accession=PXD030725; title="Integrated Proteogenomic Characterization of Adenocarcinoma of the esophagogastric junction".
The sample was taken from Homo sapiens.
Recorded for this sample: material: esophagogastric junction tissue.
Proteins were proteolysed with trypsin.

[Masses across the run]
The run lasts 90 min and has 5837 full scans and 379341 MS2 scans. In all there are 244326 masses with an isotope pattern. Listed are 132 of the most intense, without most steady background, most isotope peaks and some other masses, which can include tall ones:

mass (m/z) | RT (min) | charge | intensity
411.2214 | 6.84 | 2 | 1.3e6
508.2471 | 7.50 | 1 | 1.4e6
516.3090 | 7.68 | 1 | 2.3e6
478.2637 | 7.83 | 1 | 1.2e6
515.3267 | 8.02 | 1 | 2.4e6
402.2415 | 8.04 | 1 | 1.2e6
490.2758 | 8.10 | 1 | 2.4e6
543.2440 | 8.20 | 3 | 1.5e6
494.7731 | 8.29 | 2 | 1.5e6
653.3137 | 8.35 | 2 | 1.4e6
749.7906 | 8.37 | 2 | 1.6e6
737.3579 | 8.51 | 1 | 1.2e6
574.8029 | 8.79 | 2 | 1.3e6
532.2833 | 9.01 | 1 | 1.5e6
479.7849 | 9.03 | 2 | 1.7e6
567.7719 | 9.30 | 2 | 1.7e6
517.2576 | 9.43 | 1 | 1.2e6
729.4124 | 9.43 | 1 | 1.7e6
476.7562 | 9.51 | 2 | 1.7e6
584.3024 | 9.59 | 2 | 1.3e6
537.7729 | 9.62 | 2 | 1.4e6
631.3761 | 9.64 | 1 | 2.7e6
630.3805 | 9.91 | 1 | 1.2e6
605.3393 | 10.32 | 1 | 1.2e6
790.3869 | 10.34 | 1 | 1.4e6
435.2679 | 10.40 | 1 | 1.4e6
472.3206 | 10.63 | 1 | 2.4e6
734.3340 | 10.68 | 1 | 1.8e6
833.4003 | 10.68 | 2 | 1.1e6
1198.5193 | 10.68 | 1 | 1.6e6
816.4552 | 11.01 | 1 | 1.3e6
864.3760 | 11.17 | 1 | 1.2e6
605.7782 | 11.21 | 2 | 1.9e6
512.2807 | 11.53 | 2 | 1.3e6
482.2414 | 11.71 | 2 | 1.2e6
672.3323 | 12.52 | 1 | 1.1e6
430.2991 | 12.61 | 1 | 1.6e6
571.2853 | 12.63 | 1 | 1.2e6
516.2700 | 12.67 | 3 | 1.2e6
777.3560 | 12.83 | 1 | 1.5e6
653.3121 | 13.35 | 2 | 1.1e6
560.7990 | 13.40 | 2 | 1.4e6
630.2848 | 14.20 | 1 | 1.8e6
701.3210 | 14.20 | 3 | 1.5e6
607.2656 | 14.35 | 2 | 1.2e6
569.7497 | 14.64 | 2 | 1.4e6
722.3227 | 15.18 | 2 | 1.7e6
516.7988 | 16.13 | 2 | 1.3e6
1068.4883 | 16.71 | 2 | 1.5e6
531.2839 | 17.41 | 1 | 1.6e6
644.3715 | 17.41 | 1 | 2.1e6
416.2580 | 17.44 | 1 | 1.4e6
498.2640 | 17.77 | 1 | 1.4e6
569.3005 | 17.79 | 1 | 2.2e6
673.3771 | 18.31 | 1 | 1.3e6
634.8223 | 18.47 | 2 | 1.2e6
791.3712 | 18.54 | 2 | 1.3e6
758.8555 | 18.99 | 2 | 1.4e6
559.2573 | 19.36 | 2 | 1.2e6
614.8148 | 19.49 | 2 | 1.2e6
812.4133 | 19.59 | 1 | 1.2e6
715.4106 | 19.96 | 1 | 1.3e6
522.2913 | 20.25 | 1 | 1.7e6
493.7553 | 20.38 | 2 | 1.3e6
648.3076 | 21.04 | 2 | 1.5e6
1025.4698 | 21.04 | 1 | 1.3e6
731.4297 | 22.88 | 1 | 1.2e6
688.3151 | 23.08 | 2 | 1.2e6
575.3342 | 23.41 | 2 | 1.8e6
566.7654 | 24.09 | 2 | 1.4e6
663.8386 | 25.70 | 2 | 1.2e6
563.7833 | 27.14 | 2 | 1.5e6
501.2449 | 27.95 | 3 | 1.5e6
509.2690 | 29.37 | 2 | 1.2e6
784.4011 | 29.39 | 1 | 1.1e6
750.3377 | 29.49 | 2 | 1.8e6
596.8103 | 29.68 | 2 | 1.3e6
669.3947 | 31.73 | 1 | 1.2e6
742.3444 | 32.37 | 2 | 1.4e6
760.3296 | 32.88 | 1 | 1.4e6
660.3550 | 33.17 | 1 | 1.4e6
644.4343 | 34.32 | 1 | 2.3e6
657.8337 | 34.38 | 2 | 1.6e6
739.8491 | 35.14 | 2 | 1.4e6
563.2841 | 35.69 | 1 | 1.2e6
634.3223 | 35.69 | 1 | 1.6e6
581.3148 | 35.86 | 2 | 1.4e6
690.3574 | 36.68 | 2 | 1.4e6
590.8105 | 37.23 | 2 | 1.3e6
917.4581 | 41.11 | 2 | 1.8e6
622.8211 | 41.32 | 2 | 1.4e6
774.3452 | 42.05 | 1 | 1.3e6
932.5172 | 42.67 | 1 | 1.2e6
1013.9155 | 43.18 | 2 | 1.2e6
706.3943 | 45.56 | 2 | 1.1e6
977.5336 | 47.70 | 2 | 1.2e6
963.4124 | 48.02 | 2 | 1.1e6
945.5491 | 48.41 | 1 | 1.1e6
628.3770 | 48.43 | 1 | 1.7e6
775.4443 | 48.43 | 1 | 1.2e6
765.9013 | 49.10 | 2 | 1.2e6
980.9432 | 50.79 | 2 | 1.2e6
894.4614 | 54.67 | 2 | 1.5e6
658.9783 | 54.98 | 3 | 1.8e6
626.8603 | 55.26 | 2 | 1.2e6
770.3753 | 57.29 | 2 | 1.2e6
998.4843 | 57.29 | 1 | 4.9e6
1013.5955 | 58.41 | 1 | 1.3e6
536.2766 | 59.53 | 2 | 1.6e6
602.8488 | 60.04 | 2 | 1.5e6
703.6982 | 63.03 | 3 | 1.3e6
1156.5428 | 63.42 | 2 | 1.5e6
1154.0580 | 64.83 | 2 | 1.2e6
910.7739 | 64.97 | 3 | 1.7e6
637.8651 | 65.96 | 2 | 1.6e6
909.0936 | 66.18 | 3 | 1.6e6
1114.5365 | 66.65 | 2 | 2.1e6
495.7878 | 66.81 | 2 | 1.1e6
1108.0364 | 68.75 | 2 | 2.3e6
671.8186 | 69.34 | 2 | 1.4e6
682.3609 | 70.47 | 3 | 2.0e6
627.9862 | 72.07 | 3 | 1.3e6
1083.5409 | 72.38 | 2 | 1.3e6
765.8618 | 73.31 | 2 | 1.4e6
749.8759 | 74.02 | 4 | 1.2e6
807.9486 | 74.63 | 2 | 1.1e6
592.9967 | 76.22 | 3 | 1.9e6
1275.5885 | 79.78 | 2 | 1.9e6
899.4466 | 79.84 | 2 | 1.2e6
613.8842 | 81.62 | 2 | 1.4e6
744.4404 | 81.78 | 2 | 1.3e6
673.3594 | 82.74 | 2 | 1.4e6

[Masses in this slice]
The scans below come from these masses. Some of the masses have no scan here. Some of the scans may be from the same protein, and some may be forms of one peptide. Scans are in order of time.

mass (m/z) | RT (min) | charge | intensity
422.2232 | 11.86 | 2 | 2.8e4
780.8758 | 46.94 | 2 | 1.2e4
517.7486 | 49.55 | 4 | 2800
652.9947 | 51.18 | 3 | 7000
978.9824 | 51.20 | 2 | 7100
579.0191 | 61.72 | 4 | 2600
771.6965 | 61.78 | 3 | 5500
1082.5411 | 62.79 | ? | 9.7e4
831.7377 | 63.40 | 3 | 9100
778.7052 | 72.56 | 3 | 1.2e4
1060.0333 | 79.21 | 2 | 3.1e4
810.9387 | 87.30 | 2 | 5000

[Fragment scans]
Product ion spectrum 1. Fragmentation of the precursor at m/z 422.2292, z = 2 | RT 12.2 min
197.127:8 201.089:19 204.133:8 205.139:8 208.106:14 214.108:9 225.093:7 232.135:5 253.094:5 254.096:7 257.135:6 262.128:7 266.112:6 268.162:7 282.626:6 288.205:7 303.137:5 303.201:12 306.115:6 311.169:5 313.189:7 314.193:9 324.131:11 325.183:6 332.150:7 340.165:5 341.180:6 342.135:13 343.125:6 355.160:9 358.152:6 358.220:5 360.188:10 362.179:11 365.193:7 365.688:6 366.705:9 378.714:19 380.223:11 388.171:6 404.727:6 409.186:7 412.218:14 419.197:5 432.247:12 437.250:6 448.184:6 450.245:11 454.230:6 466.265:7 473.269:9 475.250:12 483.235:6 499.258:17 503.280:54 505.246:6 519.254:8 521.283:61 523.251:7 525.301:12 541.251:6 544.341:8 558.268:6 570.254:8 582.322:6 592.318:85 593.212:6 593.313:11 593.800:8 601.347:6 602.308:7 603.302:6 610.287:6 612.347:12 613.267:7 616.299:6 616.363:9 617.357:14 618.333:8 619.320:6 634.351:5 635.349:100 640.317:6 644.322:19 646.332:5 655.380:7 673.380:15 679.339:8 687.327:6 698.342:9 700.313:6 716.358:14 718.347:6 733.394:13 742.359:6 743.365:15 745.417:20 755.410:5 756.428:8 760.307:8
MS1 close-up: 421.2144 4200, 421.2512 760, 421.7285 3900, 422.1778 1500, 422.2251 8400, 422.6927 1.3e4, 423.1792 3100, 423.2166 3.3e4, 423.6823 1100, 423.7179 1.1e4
Possible sequences:
* SGT(-18.01)IAEVGK [70%]
* S(-18.01)GTIAEVGK [20%]
Source protein: Glycogen debranching enzyme (AGL, P35573)
Annotated peaks (top candidate): 204.133 y2; 303.201 y3; 341.180 b4; 378.714 y8²⁺; 412.218 b5; 432.247 y4; 503.280 y5; 523.251 b6-H2O; 541.251 b6; 616.363 y6; 640.317 b7; 679.339 b8-H2O; 756.428 y8

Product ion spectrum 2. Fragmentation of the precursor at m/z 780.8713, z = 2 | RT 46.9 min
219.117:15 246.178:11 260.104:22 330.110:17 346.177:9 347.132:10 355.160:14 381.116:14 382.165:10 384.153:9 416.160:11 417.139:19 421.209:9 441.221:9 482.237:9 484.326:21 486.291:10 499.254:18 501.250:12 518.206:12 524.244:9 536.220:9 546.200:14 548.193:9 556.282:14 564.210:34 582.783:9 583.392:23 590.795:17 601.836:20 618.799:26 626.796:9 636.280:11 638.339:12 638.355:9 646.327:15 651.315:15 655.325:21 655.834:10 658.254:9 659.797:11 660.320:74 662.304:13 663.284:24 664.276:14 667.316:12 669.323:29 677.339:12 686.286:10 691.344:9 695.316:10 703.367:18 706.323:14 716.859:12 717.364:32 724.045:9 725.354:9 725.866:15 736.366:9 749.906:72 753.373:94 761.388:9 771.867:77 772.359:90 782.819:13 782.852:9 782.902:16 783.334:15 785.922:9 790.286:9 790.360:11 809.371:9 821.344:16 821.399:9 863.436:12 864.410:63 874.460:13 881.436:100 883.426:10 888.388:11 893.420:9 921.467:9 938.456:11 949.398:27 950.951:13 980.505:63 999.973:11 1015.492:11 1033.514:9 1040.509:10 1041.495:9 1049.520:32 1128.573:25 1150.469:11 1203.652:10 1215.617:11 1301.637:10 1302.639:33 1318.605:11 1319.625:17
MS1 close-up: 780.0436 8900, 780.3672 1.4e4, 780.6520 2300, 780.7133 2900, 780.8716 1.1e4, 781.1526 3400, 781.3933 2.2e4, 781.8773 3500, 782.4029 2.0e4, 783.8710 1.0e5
Possible sequences:
* QMSSFVQN(+0.98)GSTFVK [98%]
Source protein: Glycogen debranching enzyme (AGL, P35573)
Annotated peaks: 246.178 y2; 260.104 b2; 330.110 b3-NH3; 347.132 b3; 416.160 b4-H2O; 417.139 b4-NH3; 421.209 internal-SSFV; 441.221 y8²⁺; 482.237 y9-NH3²⁺; 564.210 b5-NH3; 638.355 y6; 651.315 y12²⁺; 662.304 b6-H2O; 663.284 b6-NH3; 736.366 y7-NH3; 753.373 y7; 771.867 prec-H2O²⁺; 772.359 prec-NH3²⁺; 790.360 b7-H2O; 863.436 y8-H2O; 864.410 y8-NH3; 881.436 y8; 980.505 y9; 1150.469 b11-H2O; 1301.637 y12

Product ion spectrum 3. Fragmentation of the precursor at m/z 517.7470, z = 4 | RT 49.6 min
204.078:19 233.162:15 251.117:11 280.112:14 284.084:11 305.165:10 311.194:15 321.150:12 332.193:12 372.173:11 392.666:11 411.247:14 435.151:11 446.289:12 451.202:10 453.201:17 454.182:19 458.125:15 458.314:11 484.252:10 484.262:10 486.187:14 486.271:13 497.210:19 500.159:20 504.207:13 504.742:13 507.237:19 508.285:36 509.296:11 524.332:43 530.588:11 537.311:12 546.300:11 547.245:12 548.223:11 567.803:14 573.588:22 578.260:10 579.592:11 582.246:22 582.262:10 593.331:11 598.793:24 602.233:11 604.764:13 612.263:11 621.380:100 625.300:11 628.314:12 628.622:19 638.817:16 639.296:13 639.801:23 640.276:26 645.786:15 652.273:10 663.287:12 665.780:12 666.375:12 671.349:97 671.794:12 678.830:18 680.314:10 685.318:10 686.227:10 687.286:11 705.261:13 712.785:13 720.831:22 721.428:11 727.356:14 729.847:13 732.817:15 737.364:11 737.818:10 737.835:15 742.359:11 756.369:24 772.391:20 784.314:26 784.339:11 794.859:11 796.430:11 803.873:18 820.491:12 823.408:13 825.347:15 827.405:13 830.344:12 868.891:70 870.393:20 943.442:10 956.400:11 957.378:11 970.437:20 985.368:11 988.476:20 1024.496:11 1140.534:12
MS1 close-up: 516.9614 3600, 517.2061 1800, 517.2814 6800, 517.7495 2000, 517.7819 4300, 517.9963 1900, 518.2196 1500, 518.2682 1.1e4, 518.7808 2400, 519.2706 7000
Possible sequences:
* ALFMDITHDNEC(+57.02)PIVHR [80%]
Source protein: Glycogen debranching enzyme (AGL, P35573), if the peptide is right
Annotated peaks: 311.194 y5²⁺; 332.193 b3; 411.247 y3; 524.332 y4; 578.260 b5; 579.592 y14³⁺; 621.380 y5; 628.622 y15³⁺; 680.314 y11-H2O²⁺; 794.859 y13-NH3²⁺; 868.891 y14²⁺; 870.393 b15-NH3²⁺; 1024.496 y8; 1140.534 b10-H2O

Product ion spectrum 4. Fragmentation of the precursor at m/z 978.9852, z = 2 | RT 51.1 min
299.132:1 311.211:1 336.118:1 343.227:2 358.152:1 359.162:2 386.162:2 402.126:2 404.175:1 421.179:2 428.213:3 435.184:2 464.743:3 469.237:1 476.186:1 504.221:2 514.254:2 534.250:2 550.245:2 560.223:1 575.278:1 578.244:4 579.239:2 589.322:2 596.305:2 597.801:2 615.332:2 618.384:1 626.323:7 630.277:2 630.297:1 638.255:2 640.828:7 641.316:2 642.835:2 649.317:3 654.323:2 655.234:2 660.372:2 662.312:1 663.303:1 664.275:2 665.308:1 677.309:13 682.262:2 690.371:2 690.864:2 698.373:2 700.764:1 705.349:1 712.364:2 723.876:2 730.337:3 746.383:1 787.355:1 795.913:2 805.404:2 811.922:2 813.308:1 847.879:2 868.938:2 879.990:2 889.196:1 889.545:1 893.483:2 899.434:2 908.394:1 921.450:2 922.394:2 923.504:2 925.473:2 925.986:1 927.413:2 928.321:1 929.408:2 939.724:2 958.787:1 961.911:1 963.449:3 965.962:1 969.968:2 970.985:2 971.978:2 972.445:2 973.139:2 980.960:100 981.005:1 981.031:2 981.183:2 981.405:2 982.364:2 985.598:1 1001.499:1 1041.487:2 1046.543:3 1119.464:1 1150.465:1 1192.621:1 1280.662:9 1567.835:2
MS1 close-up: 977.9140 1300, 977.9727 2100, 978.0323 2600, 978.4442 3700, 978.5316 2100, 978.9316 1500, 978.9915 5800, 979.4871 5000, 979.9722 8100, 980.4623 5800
Possible sequences:
* GYDELVPHQISVVSEER [90%]
Source protein: Glycogen debranching enzyme (AGL, P35573)
Annotated peaks: 336.118 b3; 550.245 a5; 578.244 b5; 640.828 y11²⁺; 649.317 a6; 677.309 b6; 690.371 y12²⁺; 805.404 y7; 868.938 y15²⁺; 969.968 prec-H2O²⁺; 1046.543 y9; 1280.662 y11

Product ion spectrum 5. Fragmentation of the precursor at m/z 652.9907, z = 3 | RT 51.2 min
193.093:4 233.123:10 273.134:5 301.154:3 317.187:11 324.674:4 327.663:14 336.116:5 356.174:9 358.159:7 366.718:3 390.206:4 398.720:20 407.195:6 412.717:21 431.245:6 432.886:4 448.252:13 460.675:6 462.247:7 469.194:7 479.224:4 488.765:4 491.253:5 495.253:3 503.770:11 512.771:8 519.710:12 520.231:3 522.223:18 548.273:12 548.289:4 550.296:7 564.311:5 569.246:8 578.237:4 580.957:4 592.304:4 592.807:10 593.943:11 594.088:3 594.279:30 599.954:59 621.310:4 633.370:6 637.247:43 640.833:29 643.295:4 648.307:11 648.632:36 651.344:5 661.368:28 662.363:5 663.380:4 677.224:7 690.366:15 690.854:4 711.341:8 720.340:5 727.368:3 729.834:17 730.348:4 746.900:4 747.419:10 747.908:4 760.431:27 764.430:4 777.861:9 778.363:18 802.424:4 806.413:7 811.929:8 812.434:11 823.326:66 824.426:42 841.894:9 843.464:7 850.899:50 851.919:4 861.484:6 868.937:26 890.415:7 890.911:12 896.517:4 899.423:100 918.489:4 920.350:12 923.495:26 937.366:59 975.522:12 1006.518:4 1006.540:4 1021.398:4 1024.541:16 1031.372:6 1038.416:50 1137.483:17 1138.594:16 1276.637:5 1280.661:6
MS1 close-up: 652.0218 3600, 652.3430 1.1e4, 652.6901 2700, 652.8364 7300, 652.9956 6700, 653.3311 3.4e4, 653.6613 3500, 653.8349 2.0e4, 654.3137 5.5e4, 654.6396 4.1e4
Same neutral mass as scan 4, in a different charge state and at about the same time. The peaks in common include that scan's b3, b5, y11, y11²⁺, y12²⁺ and y15²⁺.
Possible sequences:
* GYDELVPHQISVVSEER [90%]
Source protein: Glycogen debranching enzyme (AGL, P35573)
Annotated peaks: 193.093 a2; 301.154 y5-H2O²⁺; 336.116 b3; 520.231 y4; 578.237 b5; 592.304 y10²⁺; 640.833 y11²⁺; 690.366 y12²⁺; 746.900 y13²⁺; 802.424 y14-H2O²⁺; 868.937 y15²⁺; 918.489 y8; 1280.661 y11

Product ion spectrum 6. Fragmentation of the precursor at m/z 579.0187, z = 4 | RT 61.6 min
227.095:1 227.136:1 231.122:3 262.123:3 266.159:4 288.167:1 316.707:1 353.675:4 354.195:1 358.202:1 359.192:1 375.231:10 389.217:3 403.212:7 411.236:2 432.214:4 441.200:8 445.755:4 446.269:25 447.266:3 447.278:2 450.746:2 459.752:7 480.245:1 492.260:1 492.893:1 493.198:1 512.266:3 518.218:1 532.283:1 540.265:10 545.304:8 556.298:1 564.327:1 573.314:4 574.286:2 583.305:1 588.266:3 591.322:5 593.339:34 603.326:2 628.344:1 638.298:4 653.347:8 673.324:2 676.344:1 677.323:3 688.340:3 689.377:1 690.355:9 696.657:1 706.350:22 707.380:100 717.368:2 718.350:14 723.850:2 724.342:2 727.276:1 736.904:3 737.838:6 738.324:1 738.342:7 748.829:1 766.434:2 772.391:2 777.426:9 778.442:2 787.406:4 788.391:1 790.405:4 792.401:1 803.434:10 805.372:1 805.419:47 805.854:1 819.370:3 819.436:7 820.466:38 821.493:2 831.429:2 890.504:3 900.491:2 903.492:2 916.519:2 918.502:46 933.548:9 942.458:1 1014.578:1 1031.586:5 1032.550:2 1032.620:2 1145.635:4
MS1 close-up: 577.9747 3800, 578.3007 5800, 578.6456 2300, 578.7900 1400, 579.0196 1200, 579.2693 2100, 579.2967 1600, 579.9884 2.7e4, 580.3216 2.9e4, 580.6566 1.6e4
Possible sequences:
* LDNC(+57.02)HSTPLHVAEYMLDAAR [90%]
Source protein: Glycogen debranching enzyme (AGL, P35573)
Annotated peaks: 432.214 y4; 545.304 y5; 588.266 b10²⁺; 673.324 b12²⁺; 676.344 y6; 727.276 b6; 737.838 b13²⁺; 738.342 b13²⁺ 13C; 819.370 b14²⁺
Apparently also in the isolation window: KHPEVDVLINFASLR, charge 3, m/z 579.99; its peaks: 266.159 b2; 375.231 y3; 446.269 y4; 591.322 b5; 593.339 y5; 706.350 b6; 707.380 y6; 805.419 b7; 820.466 y7; 918.502 b8; 933.548 y8; 1031.586 b9; 1032.620 y9; 1145.635 b10

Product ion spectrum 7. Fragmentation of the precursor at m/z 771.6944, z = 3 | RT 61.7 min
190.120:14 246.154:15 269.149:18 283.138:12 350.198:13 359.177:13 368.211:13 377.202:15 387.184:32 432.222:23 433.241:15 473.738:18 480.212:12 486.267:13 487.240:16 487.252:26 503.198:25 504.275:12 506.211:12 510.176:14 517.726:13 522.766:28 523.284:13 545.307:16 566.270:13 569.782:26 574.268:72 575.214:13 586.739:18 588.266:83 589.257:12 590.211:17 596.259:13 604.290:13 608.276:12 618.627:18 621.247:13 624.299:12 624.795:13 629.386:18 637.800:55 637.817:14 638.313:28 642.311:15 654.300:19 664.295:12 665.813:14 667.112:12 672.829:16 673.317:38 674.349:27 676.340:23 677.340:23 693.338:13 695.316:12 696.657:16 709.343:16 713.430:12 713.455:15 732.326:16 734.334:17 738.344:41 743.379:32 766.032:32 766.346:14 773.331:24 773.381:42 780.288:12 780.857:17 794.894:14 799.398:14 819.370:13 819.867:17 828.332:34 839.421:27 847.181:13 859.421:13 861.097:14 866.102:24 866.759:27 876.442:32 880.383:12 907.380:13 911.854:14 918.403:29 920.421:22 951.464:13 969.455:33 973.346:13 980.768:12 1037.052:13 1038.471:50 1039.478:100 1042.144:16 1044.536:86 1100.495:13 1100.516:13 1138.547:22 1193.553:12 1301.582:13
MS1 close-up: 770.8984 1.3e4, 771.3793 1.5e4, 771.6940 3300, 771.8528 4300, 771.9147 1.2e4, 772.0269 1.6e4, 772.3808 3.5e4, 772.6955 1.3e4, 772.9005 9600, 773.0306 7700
The same neutral mass as scan 6, in a different charge state and at about the same time. Recurring here: scan 6's b10²⁺, b12²⁺, b14²⁺, y4, y5 and y6.
Possible sequences:
* LDNC(+57.02)HSTPLHVAEYMLDAAR [99%]
Source protein: Glycogen debranching enzyme (AGL, P35573)
Annotated peaks: 246.154 y2; 432.222 y4; 503.198 b4; 545.307 y5; 569.782 y10²⁺; 588.266 b10²⁺; 637.800 b11²⁺; 638.313 y11²⁺; 673.317 b12²⁺; 676.340 y6; 743.379 y13²⁺; 766.032 prec-NH3³⁺; 819.370 b14²⁺; 819.867 b14²⁺ 13C; 828.332 b7; 839.421 y7; 907.380 b8-H2O; 1038.471 b9; 1039.478 y9; 1100.495 y19²⁺; 1138.547 y10

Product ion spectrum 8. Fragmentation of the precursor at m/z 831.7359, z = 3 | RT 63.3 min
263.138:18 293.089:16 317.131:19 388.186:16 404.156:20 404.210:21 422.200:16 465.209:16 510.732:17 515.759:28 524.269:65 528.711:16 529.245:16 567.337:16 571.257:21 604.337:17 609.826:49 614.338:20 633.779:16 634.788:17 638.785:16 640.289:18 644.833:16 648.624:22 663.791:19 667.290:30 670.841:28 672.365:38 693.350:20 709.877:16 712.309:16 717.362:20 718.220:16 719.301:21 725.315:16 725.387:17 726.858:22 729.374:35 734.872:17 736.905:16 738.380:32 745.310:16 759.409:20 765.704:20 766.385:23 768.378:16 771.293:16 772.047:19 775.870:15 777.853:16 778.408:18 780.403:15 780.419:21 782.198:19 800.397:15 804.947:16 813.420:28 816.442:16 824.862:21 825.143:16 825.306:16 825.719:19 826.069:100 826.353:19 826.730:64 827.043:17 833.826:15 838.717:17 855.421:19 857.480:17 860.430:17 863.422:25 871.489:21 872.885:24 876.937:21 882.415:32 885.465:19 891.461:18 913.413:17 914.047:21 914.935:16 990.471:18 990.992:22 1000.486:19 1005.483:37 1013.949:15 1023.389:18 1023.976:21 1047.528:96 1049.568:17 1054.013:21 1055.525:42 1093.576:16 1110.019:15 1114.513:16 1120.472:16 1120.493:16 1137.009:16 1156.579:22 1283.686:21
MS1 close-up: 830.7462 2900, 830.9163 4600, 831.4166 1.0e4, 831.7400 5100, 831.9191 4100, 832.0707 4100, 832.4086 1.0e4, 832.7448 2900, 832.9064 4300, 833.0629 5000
Possible sequences:
* EKEQC(+57.02)C(+57.02)VSLAAGLPHFSSGIFR [90%]
Source protein: Glycogen debranching enzyme (AGL, P35573)
Annotated peaks: 515.759 y9-NH3²⁺; 524.269 y9²⁺; 638.785 b11²⁺; 644.833 y12²⁺; 667.290 b12²⁺; 736.905 y14²⁺; 780.419 y15²⁺; 813.420 y7; 825.719 prec-H2O³⁺; 826.069 prec-NH3³⁺; 1047.528 y9; 1054.013 y19²⁺; 1110.019 y20-NH3²⁺

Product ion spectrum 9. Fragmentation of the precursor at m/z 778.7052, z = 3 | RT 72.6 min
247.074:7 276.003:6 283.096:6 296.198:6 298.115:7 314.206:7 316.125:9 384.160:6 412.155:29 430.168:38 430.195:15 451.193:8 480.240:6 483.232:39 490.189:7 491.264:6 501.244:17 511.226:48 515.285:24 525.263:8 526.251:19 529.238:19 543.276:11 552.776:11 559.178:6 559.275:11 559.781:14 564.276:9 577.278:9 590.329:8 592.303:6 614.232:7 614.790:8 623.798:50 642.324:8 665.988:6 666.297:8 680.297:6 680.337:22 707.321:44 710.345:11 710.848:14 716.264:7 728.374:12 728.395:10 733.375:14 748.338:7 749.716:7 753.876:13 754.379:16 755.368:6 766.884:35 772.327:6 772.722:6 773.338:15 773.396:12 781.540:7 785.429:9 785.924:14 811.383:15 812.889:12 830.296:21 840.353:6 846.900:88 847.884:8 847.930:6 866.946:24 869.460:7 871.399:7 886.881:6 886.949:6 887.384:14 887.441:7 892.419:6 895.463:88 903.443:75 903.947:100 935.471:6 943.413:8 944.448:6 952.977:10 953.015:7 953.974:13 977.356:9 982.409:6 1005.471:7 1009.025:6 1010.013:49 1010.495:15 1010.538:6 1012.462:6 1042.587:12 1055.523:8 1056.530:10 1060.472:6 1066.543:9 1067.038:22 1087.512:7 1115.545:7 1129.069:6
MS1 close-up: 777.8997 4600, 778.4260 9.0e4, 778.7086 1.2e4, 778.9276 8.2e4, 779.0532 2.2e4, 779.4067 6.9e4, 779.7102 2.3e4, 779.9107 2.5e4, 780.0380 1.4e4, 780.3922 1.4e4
Possible sequences:
* EWNVIC(+57.02)ITDVVYNHTAANSK [90%]
Source protein: Glycogen debranching enzyme (AGL, P35573)
Annotated peaks: 298.115 b2-H2O; 316.125 b2; 412.155 b3-H2O; 430.168 b3; 501.244 a4; 511.226 b4-H2O; 529.238 b4; 552.776 y10²⁺; 642.324 b5; 710.345 y13²⁺; 710.848 y13²⁺ 13C; 728.374 y7; 766.884 y14²⁺; 846.900 y15²⁺; 903.443 y16²⁺; 903.947 y16²⁺ 13C; 952.977 y17²⁺; 1005.471 y9; 1010.013 y18²⁺; 1087.512 y10-NH3

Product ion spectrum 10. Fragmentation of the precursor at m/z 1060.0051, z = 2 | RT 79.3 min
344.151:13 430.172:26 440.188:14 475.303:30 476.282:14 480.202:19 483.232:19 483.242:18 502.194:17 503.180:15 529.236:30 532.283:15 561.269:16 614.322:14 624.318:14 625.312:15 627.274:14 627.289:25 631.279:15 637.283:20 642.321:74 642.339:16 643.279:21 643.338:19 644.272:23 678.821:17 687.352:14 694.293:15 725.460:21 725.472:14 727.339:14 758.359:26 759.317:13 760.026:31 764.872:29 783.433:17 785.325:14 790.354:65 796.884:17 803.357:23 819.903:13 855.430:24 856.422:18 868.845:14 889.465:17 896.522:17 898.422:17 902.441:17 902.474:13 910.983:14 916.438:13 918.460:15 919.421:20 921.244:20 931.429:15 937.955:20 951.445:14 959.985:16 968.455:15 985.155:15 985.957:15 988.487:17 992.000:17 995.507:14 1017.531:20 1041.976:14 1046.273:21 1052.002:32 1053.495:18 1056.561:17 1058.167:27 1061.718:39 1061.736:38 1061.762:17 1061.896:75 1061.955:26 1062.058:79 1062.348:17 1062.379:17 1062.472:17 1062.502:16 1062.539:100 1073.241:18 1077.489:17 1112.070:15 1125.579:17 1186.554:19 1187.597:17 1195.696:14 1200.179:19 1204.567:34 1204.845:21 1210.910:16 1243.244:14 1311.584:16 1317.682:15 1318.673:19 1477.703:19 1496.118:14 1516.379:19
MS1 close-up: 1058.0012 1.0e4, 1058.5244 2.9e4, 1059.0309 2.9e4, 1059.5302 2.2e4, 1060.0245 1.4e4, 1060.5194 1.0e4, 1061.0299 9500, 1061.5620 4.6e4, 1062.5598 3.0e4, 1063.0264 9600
Against scan 9, the neutral mass is about 215.10 Da lighter. Recurring here: that scan's b3, b4 and b5.
Possible sequences:
* EWNVIC(+57.02)ITDVVYNHTAAN [55%]
Source protein: Glycogen debranching enzyme (AGL, P35573), if the peptide is right
Annotated peaks: 430.172 b3; 529.236 b4; 624.318 b5-H2O; 627.289 y6; 642.321 b5; 785.325 b6-NH3; 790.354 y7; 898.422 b7-NH3; 902.441 y16²⁺; 988.487 y9; 1186.554 y11-H2O; 1204.567 y11; 1477.703 y13

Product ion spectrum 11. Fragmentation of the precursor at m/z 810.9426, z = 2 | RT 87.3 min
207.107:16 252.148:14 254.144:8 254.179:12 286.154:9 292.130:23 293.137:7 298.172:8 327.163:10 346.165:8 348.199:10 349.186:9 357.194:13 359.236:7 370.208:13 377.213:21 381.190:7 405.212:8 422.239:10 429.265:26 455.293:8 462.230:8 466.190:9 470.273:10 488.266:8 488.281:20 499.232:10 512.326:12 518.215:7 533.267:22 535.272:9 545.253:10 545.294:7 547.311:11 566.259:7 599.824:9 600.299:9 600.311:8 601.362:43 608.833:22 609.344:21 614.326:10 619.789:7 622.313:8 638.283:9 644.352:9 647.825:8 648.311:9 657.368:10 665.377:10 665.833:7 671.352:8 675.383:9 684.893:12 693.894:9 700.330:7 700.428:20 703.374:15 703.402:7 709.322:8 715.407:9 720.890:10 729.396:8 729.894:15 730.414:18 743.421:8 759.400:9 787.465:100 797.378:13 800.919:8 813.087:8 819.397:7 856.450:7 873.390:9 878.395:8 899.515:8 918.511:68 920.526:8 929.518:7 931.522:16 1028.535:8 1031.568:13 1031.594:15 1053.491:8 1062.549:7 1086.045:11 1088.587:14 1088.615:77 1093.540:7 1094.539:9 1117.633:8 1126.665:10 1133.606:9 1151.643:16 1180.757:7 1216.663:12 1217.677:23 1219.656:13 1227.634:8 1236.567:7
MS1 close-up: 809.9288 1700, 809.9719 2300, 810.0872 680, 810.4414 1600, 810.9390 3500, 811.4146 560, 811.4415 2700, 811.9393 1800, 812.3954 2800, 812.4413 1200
Possible sequences:
* YAGLQGLMSVLAEIR [99%]
Source protein: Glycogen debranching enzyme (AGL, P35573)
Annotated peaks: 292.130 b3; 370.208 internal-AGLQ; 405.212 b4; 470.273 y4-H2O; 488.281 y4; 533.267 b5; 599.824 y11-H2O²⁺; 601.362 y5; 608.833 y11²⁺; 665.377 y12²⁺; 675.383 a7; 684.893 y13-H2O²⁺; 693.894 y13²⁺; 700.428 y6; 703.374 b7; 720.890 y14-NH3²⁺; 787.465 y7; 918.511 y8; 1031.594 y9; 1088.615 y10; 1133.606 b11; 1216.663 y11

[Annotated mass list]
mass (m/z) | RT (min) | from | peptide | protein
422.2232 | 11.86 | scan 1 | SGT(-18.01)IAEVGK (site uncertain) | AGL
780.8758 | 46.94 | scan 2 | QMSSFVQN(+0.98)GSTFVK | AGL
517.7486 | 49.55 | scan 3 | ALFMDITHDNEC(+57.02)PIVHR (uncertain) | AGL, if the peptide is right
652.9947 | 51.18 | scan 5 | GYDELVPHQISVVSEER | AGL
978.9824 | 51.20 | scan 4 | GYDELVPHQISVVSEER | AGL
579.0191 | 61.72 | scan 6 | LDNC(+57.02)HSTPLHVAEYMLDAAR | AGL
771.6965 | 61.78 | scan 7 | LDNC(+57.02)HSTPLHVAEYMLDAAR | AGL
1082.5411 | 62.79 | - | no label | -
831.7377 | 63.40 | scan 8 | EKEQC(+57.02)C(+57.02)VSLAAGLPHFSSGIFR | AGL
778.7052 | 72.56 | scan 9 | EWNVIC(+57.02)ITDVVYNHTAANSK | AGL
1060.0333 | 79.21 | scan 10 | EWNVIC(+57.02)ITDVVYNHTAAN (uncertain) | AGL, if the peptide is right
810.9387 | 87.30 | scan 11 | YAGLQGLMSVLAEIR | AGL

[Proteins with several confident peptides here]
- Scans 1, 2, 4, 5, 6, 7, 8, 9 and 11: 7 peptides of Glycogen debranching enzyme (AGL, P35573). These scans cover residues 207-226, 525-544, 659-675, 933-947, 978-986, 1025-1038 and 1076-1097 of its 1532 residues. Scans 3 and 10 may belong here too.